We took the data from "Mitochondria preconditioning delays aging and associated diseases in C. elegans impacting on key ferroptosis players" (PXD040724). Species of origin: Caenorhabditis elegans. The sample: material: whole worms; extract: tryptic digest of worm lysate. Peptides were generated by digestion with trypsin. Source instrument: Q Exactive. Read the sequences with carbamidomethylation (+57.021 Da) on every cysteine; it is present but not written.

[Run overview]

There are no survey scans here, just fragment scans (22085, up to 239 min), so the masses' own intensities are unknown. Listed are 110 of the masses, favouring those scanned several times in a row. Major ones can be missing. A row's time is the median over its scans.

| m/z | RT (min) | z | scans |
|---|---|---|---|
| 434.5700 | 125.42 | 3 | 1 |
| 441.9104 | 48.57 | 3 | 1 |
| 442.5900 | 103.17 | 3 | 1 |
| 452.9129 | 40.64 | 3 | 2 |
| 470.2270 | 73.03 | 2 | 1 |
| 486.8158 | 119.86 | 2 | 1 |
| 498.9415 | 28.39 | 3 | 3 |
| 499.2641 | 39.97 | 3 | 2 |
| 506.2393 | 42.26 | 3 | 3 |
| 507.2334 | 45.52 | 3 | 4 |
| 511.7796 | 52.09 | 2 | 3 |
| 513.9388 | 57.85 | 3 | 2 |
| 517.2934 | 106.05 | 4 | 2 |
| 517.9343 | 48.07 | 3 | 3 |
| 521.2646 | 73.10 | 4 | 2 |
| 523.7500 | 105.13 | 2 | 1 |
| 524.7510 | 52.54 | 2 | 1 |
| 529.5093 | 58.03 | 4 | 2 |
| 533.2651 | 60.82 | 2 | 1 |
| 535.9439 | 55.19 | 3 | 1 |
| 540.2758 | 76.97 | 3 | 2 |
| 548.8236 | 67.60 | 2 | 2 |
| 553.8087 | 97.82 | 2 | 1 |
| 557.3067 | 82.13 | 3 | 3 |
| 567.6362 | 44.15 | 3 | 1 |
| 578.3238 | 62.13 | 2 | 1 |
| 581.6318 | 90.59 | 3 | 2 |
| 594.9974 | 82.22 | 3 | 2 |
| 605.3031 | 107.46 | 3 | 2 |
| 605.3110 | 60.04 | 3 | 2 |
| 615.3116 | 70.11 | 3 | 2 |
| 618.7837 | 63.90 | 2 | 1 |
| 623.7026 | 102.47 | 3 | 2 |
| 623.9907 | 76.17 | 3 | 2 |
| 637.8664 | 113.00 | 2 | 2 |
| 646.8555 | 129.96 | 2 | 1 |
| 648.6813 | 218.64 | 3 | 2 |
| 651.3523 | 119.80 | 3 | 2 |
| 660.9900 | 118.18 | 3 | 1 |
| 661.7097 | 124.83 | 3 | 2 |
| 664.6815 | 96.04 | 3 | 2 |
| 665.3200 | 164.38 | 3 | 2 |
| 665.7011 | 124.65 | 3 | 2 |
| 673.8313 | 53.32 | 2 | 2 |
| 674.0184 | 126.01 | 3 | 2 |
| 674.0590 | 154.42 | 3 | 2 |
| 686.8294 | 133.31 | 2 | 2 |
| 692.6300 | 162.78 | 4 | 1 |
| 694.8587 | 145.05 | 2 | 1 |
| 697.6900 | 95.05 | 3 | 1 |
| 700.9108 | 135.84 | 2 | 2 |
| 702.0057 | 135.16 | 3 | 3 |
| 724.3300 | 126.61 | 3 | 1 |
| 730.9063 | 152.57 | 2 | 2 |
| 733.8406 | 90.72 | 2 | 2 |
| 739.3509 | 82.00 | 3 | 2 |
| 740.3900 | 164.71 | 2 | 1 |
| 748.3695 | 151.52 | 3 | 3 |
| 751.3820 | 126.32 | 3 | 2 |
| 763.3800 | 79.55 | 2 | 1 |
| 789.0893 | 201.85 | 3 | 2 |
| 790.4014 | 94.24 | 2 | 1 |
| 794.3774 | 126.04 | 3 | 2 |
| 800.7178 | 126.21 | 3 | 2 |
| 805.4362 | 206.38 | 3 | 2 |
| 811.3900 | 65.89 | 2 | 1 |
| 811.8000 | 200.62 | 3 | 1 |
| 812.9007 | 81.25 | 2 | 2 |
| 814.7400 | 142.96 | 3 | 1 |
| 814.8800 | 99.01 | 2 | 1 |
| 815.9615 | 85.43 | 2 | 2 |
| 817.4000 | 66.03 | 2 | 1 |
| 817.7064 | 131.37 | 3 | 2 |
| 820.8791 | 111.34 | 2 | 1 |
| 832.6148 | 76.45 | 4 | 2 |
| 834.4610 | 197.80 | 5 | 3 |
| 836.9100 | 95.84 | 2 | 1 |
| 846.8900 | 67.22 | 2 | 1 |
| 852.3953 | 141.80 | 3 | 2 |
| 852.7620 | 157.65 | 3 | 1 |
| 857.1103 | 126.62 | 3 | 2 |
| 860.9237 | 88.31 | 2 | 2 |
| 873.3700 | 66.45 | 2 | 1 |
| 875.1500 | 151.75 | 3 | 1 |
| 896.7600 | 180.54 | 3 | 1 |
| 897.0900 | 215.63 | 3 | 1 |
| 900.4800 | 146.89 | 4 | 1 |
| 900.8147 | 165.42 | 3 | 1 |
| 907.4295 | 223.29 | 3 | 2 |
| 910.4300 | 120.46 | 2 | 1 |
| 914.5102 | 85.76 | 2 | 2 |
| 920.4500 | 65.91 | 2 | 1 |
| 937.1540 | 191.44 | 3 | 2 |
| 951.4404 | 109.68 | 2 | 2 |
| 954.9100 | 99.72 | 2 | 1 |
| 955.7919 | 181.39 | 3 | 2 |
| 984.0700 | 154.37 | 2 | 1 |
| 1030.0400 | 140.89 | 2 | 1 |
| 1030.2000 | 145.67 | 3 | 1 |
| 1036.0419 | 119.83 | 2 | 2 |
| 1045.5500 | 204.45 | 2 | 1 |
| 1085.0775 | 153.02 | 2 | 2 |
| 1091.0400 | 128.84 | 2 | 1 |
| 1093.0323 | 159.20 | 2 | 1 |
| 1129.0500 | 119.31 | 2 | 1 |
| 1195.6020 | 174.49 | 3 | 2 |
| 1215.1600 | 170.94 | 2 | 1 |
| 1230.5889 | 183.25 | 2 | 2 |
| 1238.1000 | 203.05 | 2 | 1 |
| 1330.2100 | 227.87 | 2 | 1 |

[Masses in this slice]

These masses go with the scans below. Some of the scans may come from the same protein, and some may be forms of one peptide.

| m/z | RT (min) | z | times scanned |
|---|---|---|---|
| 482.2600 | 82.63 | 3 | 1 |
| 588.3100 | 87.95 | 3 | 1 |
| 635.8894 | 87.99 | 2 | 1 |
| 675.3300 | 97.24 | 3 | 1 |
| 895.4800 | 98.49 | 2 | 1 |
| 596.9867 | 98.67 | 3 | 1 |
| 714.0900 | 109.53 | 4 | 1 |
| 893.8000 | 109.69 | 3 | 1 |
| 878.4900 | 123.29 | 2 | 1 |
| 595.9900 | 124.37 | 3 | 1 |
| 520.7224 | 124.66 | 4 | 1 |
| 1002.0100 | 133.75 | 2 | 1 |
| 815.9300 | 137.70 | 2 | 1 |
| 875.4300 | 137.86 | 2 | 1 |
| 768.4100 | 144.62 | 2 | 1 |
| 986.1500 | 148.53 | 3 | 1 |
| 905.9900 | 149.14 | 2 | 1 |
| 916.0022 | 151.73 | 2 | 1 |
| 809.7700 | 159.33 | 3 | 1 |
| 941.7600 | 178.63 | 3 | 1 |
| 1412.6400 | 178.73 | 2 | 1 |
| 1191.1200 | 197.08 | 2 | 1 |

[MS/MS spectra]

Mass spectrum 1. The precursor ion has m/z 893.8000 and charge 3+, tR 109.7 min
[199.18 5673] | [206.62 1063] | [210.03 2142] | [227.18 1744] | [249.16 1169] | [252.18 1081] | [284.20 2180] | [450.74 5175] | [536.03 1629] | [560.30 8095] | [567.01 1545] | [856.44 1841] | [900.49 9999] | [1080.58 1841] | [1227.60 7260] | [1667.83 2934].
Rank 1: IIGMENIQIHPTAFVDPKDPSAGTK (prob. 0.60)
From: fumarate reductase (NADH) (CELE_F48E8.3, Q09567), if the peptide is right
Annotated peaks:
a2	199.18
b2	227.18
b3	284.20
y9 2+	450.74
y6	560.30
y9	900.49
y16	1667.83

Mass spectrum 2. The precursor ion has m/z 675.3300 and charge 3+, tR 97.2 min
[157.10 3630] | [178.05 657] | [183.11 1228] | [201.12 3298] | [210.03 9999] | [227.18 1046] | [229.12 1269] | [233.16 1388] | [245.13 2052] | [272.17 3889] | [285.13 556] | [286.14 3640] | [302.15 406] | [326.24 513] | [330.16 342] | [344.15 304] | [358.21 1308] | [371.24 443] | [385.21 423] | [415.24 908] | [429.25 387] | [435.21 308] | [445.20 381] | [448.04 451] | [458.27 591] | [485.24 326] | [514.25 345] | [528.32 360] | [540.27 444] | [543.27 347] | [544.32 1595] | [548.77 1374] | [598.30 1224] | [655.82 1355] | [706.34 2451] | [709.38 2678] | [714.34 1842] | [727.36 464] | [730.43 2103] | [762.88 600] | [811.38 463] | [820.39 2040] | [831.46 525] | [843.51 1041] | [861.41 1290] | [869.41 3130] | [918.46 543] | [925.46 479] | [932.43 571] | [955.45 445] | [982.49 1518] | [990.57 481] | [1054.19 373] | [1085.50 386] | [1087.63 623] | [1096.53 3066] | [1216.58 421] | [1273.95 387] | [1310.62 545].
Rank 1: GVEVDLTDVNLCGGHSVPR (prob. 0.99)
From: fumarate reductase (NADH) (CELE_F48E8.3, Q09567)
Annotated peaks:
b2	157.10
internal VE-CO	201.12
internal VE	229.12
y2	272.17
b3	286.14
internal DLT	330.16
internal EVD	344.15
y3	371.24
b4	385.21
y8 2+	435.21
y4	458.27
y10 2+	548.77
y11 2+	598.30
y12 2+	655.82
y13 2+	706.34
y7	709.38
y14 2+	762.88
b8-H2O	811.38
y15 2+	820.39
y16-NH3 2+	861.41
y8	869.41
y9	982.49
y10	1096.53
y12	1310.62

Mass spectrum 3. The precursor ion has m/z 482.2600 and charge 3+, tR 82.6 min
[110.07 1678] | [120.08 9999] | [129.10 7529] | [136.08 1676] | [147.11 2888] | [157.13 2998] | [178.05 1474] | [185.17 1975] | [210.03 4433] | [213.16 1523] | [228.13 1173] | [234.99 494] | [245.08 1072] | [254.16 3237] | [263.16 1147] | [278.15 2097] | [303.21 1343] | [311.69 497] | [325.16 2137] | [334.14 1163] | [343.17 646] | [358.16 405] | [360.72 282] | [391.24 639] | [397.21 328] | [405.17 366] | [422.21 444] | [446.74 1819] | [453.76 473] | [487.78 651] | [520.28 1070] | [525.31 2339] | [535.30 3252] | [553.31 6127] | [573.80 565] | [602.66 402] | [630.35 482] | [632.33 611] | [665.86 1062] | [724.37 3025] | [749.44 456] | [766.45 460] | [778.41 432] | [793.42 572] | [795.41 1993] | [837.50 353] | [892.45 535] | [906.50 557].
Rank 1: EGRPIPAGFEIMK (prob. 0.99)
From: fumarate reductase (NADH) (CELE_F48E8.3, Q09567)
Annotated peaks:
F immonium	120.08
y1-H2O	129.10
y1	147.11
y2	278.15
b3-H2O	325.16
internal GFE	334.14
b3	343.17
y3	391.24
b4-H2O	422.21
y8 2+	446.74
y4	520.28
a5	525.31
b5-H2O	535.30
b5	553.31
y6	724.37
y7	795.41

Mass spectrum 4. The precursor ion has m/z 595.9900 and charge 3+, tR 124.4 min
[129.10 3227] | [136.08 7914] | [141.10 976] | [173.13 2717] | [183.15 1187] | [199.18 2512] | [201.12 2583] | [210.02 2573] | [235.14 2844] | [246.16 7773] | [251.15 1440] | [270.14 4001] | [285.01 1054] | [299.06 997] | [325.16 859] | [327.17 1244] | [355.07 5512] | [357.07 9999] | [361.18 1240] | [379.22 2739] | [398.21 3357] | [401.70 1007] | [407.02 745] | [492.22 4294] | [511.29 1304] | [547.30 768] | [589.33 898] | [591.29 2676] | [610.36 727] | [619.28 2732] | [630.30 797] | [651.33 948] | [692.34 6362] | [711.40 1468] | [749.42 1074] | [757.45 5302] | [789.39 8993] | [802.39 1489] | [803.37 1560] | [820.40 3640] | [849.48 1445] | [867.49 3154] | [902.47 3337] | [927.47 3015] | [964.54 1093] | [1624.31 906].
Rank 1: VPTQALTVGVQTVMDAR (prob. 0.98)
From: Glucosamine-6-phosphate deaminase (T03F6.3, Q9XVJ2)
Annotated peaks:
y2	246.16
internal PTQ	327.17
y3	361.18
y7-H2O 2+	401.70
y4	492.22
internal PTQAL	511.29
y5	591.29
b6	610.36
y6	692.34
b7	711.40
y7-H2O	802.39
y7-NH3	803.37
y7	820.40
b9-H2O	849.48
b9	867.49

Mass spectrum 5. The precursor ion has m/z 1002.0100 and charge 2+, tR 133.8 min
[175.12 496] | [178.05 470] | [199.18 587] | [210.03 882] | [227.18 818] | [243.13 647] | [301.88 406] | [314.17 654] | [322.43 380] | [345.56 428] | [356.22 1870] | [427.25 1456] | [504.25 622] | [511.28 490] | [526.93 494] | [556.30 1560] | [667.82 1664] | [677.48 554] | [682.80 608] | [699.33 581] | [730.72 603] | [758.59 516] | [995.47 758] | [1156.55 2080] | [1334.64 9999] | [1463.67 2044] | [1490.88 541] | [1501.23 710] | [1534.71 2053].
Rank 1: ILELAEPIEESFQGGSAGR (prob. 0.90)
From: fumarate reductase (NADH) (CELE_F48E8.3, Q09567)
Annotated peaks:
y1	175.12
a2	199.18
b2	227.18
internal LE	243.13
internal ELA	314.17
b3	356.22
internal LELA	427.25
y6	504.25
y13 2+	667.82
y13	1334.64
y14	1463.67
y15	1534.71

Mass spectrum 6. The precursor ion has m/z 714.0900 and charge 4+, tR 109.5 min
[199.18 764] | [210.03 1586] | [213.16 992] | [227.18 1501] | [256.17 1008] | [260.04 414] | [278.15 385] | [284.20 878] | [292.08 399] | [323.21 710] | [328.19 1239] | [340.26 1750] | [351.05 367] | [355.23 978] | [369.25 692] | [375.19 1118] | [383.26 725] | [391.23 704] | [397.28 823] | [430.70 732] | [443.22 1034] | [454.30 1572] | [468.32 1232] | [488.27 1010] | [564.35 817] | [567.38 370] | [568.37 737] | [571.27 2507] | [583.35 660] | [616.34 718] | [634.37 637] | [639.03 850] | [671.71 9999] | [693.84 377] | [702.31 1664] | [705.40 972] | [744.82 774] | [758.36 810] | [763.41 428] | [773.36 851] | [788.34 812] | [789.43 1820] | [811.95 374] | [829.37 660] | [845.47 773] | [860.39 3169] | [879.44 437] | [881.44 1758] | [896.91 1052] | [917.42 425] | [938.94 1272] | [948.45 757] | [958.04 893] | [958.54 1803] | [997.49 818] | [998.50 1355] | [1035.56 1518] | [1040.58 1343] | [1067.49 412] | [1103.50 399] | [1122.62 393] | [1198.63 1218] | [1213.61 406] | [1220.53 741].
Rank 1: ALALHQAIECGISHMCTVSAMQMHR isolated at M+1 (prob. 0.99)
From: Glucosamine-6-phosphate deaminase (T03F6.3, Q9XVJ2)
Annotated peaks:
b3	256.17
b4	369.25
y7 2+	430.70
y3	443.22
y4	571.27
b6	634.37
y5	702.31
b7	705.40
y12 2+	744.82
y6	773.36
y13 2+	788.34
y7	860.39
b16 2+	896.91
b17-NH3 2+	938.94
b20-NH3 2+	1067.49
y10	1220.53

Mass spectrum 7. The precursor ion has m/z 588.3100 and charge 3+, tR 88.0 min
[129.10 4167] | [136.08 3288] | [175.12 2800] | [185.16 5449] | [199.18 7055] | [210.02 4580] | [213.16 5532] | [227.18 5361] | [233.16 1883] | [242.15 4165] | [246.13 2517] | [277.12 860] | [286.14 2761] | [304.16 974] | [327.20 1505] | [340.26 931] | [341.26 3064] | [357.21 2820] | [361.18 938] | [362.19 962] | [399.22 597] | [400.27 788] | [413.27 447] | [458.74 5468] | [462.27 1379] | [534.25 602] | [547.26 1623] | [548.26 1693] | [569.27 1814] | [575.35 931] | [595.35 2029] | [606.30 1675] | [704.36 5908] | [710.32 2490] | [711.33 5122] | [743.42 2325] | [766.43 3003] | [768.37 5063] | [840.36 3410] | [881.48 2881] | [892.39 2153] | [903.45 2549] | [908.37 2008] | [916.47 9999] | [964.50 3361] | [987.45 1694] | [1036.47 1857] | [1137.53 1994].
Rank 1: ILDGLITKNEMTEER isolated at M+1 (prob. 0.99)
From: Orotate phosphoribosyltransferase (R12E2.11, O61790)
Annotated peaks:
y1	175.12
a2	199.18
b2	227.18
y2	304.16
b4	399.22
y4	534.25
y9 2+	569.27
y13 2+	768.37
y7	908.37
y8	1036.47
y9	1137.53

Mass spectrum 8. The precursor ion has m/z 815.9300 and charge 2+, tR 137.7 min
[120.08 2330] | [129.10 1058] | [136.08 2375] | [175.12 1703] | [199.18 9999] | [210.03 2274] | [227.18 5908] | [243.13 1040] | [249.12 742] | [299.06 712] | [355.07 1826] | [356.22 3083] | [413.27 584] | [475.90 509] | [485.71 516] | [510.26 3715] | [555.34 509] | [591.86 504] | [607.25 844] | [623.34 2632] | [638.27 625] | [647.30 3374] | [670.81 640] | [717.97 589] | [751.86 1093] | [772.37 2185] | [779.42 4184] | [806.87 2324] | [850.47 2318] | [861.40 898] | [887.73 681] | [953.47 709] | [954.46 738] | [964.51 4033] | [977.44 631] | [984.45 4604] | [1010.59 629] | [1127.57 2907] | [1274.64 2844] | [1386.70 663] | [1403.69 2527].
Rank 1: LIEFYNAGVISFEK isolated at M+1 (prob. 0.99)
From: Glucosamine-6-phosphate deaminase (T03F6.3, Q9XVJ2)
Annotated peaks:
F immonium	120.08
y1-H2O	129.10
Y immonium	136.08
a2	199.18
b2	227.18
internal IE	243.13
b3	356.22
y4	510.26
y5	623.34
y7	779.42
y8	850.47
y9	964.51
y10	1127.57
y11	1274.64
y12	1403.69

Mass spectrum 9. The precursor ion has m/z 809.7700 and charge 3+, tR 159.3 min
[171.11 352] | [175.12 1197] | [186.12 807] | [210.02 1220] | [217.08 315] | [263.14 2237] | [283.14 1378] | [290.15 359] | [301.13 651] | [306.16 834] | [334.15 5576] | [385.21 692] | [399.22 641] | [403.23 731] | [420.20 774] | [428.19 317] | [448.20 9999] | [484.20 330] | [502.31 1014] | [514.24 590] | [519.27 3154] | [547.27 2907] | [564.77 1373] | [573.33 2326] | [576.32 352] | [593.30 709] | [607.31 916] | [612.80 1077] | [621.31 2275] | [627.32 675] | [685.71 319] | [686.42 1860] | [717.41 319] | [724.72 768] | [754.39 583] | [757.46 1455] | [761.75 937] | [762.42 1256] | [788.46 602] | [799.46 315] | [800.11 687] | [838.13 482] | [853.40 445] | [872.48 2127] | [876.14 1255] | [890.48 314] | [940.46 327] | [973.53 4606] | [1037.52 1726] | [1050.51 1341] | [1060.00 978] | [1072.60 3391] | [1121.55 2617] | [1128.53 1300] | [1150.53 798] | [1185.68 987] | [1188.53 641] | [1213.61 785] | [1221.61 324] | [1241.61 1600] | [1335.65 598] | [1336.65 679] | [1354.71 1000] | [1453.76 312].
Rank 1: ETAEAIRNENLLVTDAIAVLDR isolated at M+1 (prob. 0.99)
From: Orotate phosphoribosyltransferase (R12E2.11, O61790)
Annotated peaks:
y1	175.12
y2	290.15
internal AEAI	385.21
internal AVLD	399.22
y3	403.23
b5-H2O	484.20
internal RNEN	514.24
b10 2+	564.77
y5	573.33
b11-NH3 2+	612.80
b11 2+	621.31
y6	686.42
y7	757.46
y14-H2O 2+	762.42
y8	872.48
y9	973.53
y10	1072.60
b10	1128.53
y11	1185.68
a11	1213.61
b11	1241.61
b12	1354.71
b13	1453.76

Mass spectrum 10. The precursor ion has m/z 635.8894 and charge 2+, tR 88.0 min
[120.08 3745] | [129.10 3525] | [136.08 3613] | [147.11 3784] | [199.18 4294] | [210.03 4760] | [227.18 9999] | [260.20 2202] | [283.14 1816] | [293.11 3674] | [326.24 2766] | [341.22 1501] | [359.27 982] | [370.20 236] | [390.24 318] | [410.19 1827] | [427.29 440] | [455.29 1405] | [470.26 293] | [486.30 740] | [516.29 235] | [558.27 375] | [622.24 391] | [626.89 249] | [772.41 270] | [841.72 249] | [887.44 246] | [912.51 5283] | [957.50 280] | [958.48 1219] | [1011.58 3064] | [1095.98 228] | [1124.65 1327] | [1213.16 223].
Rank 1: LRETILADVIK (prob. 0.30) or IILNVDPFVLK (prob. 0.05)
Different peptides fit this precursor.
Annotated peaks for the first candidate:
y1-H2O	129.10
y1	147.11
y2	260.20
y3	359.27
b7-H2O 2+	390.24
b8	912.51
b9	1011.58
b10	1124.65

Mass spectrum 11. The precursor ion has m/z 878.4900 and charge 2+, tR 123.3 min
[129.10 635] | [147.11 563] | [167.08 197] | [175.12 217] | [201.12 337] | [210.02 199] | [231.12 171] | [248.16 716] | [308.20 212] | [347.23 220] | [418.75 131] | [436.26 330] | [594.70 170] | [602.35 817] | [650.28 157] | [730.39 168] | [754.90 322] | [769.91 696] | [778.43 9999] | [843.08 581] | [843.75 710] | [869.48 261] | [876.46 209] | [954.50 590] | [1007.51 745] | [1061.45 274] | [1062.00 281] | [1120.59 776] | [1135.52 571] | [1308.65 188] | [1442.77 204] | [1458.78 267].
Rank 1: SLPPLQISGNFPSAVTK (prob. 0.99)
From: Uncharacterized protein (oxy-5, A7DT45)
Annotated peaks:
y1-H2O	129.10
y1	147.11
b2	201.12
y2	248.16
internal LPP	308.20
y3	347.23
internal PPLQ	436.26
y6	602.35
y15-NH3 2+	769.91
y15 2+	778.43
precursor-H2O 2+	869.48
y10	1007.51
y11	1120.59
y14	1458.78

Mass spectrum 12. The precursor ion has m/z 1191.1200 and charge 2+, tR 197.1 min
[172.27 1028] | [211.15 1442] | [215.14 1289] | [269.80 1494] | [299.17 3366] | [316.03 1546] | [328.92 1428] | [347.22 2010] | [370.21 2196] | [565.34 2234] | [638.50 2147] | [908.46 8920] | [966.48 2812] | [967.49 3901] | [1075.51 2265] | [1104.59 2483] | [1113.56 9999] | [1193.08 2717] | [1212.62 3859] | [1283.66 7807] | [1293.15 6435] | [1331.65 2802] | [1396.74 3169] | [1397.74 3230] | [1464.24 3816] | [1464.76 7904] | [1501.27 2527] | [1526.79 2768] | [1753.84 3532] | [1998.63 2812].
Rank 1: not identified

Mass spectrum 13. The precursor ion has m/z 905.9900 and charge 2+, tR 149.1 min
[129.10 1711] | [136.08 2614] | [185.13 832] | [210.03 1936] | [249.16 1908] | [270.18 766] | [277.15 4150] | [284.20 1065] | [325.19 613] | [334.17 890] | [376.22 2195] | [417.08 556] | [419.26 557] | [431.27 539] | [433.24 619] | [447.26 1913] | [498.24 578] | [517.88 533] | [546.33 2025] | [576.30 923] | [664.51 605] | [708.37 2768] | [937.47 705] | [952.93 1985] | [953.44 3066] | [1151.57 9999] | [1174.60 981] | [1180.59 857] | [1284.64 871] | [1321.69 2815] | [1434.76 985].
Rank 1: YLVLGLPTGSTPLGMYK isolated at M+1 (prob. 0.90)
From: Glucosamine-6-phosphate deaminase (T03F6.3, Q9XVJ2)
Annotated peaks:
y1-H2O	129.10
Y immonium	136.08
a2	249.16
internal VLG	270.18
b2	277.15
internal LGL	284.20
b3	376.22
y4	498.24
b5	546.33
y11 2+	576.30
y6	708.37
y11	1151.57
y13	1321.69
y14	1434.76

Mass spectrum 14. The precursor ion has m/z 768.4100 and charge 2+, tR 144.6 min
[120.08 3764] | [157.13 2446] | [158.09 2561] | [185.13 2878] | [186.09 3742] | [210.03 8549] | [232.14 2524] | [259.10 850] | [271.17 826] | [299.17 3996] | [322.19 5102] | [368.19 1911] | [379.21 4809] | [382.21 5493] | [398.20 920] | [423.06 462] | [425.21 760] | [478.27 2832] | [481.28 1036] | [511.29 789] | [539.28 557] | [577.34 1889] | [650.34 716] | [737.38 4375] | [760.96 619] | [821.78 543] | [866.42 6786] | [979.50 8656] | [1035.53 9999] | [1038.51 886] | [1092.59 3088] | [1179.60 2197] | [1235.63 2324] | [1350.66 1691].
Rank 1: LAGNSLLECVVFGR isolated at M+1 (prob. 0.99)
From: fumarate reductase (NADH) (CELE_F48E8.3, Q09567)
Annotated peaks:
F immonium	120.08
a2	157.13
y1-NH3	158.09
b2	185.13
y2	232.14
internal GNS	259.10
y3	379.21
b5-H2O	425.21
y4	478.27
b6-NH3	539.28
y5	577.34
y6	737.38
y7	866.42
y8	979.50
y9	1092.59

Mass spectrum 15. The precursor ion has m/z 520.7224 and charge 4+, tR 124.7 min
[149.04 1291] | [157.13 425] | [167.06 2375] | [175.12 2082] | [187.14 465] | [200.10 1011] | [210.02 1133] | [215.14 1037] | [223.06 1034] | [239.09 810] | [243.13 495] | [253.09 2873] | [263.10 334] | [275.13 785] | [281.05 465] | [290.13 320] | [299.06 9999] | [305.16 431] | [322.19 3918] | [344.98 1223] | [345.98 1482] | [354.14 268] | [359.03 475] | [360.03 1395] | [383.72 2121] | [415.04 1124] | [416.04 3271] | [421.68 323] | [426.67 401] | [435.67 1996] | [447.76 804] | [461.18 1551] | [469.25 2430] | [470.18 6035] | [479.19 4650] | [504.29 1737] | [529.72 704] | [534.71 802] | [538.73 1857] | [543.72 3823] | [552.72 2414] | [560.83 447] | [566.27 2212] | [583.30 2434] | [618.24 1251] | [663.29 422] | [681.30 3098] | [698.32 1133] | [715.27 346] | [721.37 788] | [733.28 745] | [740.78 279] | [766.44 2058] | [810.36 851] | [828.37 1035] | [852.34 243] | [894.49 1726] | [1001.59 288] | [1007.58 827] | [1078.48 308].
Rank 1: DHTESYHSFMFDNFFR (prob. 0.99)
From: Glucosamine-6-phosphate deaminase (T03F6.3, Q9XVJ2)
Annotated peaks:
y1	175.12
b2	253.09
internal FD	263.10
y2-NH3	305.16
y2	322.19
b3	354.14
b7-H2O 2+	426.67
b7 2+	435.67
y3	469.25
b8-H2O 2+	470.18
b8 2+	479.19
b9-H2O 2+	543.72
b9 2+	552.72
y4-NH3	566.27
y4	583.30
b10 2+	618.24
y5-NH3	681.30
y5	698.32
b6-H2O	715.27
b6	733.28
y6-NH3	828.37
Likely interfering peptide: GAALEILGAPHLLMR (3+), giving b3 200.10, y6 766.44, y8 894.49, y9 1007.58

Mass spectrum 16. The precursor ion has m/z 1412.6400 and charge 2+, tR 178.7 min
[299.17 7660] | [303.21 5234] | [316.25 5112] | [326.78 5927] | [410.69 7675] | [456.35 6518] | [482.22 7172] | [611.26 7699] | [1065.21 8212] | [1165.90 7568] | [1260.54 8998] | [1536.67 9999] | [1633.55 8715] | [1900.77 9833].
Rank 1: VQAASPIQETDFFENLYQMECFR isolated at M+1 (prob. 0.55)
From: Orotate phosphoribosyltransferase (R12E2.11, O61790), if the peptide is right
Annotated peaks:
b3	299.17
y3	482.22
y4	611.26
y9	1260.54
y11	1536.67

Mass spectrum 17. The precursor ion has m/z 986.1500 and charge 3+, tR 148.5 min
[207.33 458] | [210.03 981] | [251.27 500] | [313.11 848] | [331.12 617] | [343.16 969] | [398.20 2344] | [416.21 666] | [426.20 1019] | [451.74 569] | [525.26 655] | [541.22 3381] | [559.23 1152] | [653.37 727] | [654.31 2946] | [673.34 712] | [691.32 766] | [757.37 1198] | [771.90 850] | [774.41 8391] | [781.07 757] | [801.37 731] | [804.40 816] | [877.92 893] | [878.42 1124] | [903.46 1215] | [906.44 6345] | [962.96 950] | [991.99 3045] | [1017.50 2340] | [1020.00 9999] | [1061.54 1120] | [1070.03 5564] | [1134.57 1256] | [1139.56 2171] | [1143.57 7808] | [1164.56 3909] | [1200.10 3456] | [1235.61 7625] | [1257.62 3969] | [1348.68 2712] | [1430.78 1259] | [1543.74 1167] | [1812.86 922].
Rank 1: ESGGIDLFVGGIGPDGHIAFNEPGSSLASR (prob. 0.90)
From: Glucosamine-6-phosphate deaminase (T03F6.3, Q9XVJ2)
Annotated peaks:
b4-H2O	313.11
b4	331.12
internal GGID	343.16
b5-H2O	426.20
b6-H2O	541.22
b6	559.23
b7-H2O	654.31
y8-NH3	757.37
y15 2+	771.90
y8	774.41
b8-H2O	801.37
y17 2+	877.92
y17 2+ M+1	878.42
y9	903.46
y18 2+	906.44
y19 2+	962.96
y10	1017.50
y21 2+	1020.00
y23-NH3 2+	1134.57
y11	1164.56
y12	1235.61
y13	1348.68

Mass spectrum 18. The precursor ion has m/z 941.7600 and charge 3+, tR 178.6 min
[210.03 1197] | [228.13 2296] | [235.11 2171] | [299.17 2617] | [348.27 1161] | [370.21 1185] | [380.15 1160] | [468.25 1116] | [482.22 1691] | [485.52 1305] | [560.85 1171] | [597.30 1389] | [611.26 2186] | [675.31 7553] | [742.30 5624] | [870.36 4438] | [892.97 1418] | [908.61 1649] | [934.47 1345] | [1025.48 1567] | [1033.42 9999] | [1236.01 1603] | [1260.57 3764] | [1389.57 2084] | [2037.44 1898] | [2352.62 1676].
Rank 1: VQAASPIQETDFFENLYQMECFR (prob. 0.90)
From: Orotate phosphoribosyltransferase (R12E2.11, O61790)
Annotated peaks:
b2	228.13
b3	299.17
b4	370.21
internal PIQE	468.25
y3	482.22
y4	611.26
y5	742.30
y6	870.36
y7	1033.42
y9	1260.57
y10	1389.57

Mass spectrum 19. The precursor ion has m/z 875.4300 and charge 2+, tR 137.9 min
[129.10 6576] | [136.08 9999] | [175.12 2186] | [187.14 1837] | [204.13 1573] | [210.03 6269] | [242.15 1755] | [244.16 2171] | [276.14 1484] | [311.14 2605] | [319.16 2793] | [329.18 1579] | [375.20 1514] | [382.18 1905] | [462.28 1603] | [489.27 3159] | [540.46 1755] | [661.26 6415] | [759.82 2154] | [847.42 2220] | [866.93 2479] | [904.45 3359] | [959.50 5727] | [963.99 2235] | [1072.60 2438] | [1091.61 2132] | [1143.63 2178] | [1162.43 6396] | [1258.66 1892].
Rank 1: QNYSNALLDELGIDGK (prob. 0.90)
From: AB hydrolase-1 domain-containing protein (CELE_Y73C8B.3, Q9N4E2)
Annotated peaks:
y1-H2O	129.10
Y immonium	136.08
y2	204.13
y3	319.16
y5	489.27
b6-NH3	661.26
precursor-NH3 2+	866.93
b8	904.45
y9	959.50
y10	1072.60
y11	1143.63

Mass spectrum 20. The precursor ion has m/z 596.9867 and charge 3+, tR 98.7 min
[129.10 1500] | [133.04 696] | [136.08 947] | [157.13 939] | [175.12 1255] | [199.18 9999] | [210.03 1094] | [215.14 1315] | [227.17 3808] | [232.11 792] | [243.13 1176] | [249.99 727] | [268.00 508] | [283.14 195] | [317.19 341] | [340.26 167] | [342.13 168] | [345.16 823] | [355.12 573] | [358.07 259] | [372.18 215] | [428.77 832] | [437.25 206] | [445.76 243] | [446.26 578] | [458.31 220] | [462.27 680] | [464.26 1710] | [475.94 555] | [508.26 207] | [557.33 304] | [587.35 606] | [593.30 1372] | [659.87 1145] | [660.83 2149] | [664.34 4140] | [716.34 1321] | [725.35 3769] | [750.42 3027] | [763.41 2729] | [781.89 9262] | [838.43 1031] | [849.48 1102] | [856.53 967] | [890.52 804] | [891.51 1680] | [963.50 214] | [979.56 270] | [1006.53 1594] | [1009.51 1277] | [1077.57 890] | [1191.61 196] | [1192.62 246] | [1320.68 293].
Rank 1: LIIEENADKVAEFAAR (prob. 0.99)
From: Glucosamine-6-phosphate deaminase (T03F6.3, Q9XVJ2)
Annotated peaks:
y1	175.12
a2	199.18
internal IE-CO	215.14
b2	227.17
internal IE	243.13
y3	317.19
b3	340.26
internal IEE	372.18
y8-H2O 2+	437.25
y4	464.26
y5	593.30
y12 2+	660.83
y6	664.34
y13-H2O 2+	716.34
y13 2+	725.35
y7	763.41
y14 2+	781.89
y15 2+	838.43
y8	891.51
y9	1006.53
b9-NH3	1009.51
y10	1077.57
y11	1191.61
y11 M+1	1192.62
Likely interfering peptide: ALCVYEIAVR (2+), giving b3 345.16, y4 458.31, y5 587.35, y6 750.42, y7 849.48

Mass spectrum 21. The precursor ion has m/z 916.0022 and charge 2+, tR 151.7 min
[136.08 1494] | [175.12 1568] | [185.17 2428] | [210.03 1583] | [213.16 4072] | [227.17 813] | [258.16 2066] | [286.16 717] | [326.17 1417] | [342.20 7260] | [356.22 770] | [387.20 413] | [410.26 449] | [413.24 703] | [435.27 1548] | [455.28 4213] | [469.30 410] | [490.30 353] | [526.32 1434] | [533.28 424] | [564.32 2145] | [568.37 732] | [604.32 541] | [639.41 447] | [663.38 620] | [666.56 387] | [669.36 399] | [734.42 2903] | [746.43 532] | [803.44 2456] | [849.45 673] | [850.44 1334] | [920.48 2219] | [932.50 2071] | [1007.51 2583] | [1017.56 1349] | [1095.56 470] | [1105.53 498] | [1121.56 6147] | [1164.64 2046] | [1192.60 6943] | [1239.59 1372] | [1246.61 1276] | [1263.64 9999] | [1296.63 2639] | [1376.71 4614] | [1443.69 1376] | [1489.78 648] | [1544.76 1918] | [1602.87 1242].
Rank 1: LVEILAANSADAVEFLR (prob. 0.99)
From: fumarate reductase (NADH) (CELE_F48E8.3, Q09567)
Annotated peaks:
y1	175.12
a2	185.17
b2	213.16
internal IL	227.17
b3	342.20
internal EIL	356.22
y3	435.27
b4	455.28
y4	564.32
b5	568.37
b6	639.41
y5	663.38
y6	734.42
y7	849.45
y16-H2O 2+	850.44
y8	920.48
y9	1007.51
y10	1121.56
y11	1192.60
y12-NH3	1246.61
y12	1263.64
y13	1376.71
y14	1489.78

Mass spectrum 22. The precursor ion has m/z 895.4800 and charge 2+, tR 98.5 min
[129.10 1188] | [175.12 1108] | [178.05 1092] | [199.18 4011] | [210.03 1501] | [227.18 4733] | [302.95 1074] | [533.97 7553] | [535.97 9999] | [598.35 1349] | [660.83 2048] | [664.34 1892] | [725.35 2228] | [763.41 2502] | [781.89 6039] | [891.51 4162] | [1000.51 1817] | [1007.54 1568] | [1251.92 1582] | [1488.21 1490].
Rank 1: LIIEENADKVAEFAAR isolated at M+1 (prob. 0.99)
From: Glucosamine-6-phosphate deaminase (T03F6.3, Q9XVJ2)
Annotated peaks:
y1	175.12
a2	199.18
b2	227.18
b5	598.35
y12 2+	660.83
y6	664.34
y13 2+	725.35
y7	763.41
y14 2+	781.89
y8	891.51

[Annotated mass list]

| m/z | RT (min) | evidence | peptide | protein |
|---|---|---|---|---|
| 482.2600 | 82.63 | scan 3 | EGRPIPAGFEIMK | fumarate reductase (NADH) (Q09567) |
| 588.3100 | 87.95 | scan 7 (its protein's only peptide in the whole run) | ILDGLITKNEMTEER isolated at M+1 | R12E2.11 (rests on one peptide) |
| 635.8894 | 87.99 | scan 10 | LRETILADVIK (only a guess) | - |
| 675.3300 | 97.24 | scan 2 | GVEVDLTDVNLCGGHSVPR | fumarate reductase (NADH) (Q09567) |
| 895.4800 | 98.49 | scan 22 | LIIEENADKVAEFAAR isolated at M+1 | T03F6.3 |
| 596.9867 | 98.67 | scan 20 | LIIEENADKVAEFAAR | T03F6.3 |
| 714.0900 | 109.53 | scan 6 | ALALHQAIECGISHMCTVSAMQMHR isolated at M+1 | T03F6.3 |
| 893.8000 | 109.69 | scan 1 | IIGMENIQIHPTAFVDPKDPSAGTK (uncertain) | fumarate reductase (NADH) (Q09567), if the peptide is right |
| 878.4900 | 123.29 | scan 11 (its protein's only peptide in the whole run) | SLPPLQISGNFPSAVTK | oxy-5 (rests on one peptide) |
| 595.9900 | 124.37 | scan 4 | VPTQALTVGVQTVMDAR | T03F6.3 |
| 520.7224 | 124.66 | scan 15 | DHTESYHSFMFDNFFR | T03F6.3 |
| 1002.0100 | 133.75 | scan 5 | ILELAEPIEESFQGGSAGR | fumarate reductase (NADH) (Q09567) |
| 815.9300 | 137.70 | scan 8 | LIEFYNAGVISFEK isolated at M+1 | T03F6.3 |
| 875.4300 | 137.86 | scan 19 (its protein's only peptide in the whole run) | QNYSNALLDELGIDGK | AB hydrolase-1 domain-containing protein (Q9N4E2) (rests on one peptide) |
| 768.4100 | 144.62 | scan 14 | LAGNSLLECVVFGR isolated at M+1 | fumarate reductase (NADH) (Q09567) |
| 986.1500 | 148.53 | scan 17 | ESGGIDLFVGGIGPDGHIAFNEPGSSLASR | T03F6.3 |
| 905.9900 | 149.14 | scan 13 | YLVLGLPTGSTPLGMYK isolated at M+1 | T03F6.3 |
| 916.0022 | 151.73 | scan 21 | LVEILAANSADAVEFLR | fumarate reductase (NADH) (Q09567) |
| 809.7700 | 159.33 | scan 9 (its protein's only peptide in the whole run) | ETAEAIRNENLLVTDAIAVLDR isolated at M+1 | R12E2.11 (rests on one peptide) |
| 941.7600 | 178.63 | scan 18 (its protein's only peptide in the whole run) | VQAASPIQETDFFENLYQMECFR | R12E2.11 (rests on one peptide) |
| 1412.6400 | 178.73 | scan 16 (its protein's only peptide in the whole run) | VQAASPIQETDFFENLYQMECFR isolated at M+1 (uncertain) | R12E2.11, if the peptide is right (rests on one peptide) |
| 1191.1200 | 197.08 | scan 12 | unknown | - |

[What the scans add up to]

- Scans 2, 3, 5, 14 and 21: 5 peptides of fumarate reductase (NADH) (CELE_F48E8.3, Q09567). These scans cover residues 90-125, 134-146, 309-327 and 463-476 of its 493 residues. Scan 1 may belong here too.
- Scans 4, 6, 8, 13, 15, 17, 20 and 22: 7 peptides of Glucosamine-6-phosphate deaminase (T03F6.3, Q9XVJ2). These scans cover residues 3-18, 33-49, 51-64, 79-94, 126-155, 180-196 and 208-232 of its 267 residues.
- Scans 7, 9 and 18: 3 peptides of Orotate phosphoribosyltransferase (R12E2.11, O61790). These scans cover residues 22-44, 156-177 and 201-215 of its 227 residues. Scan 16 may belong here too.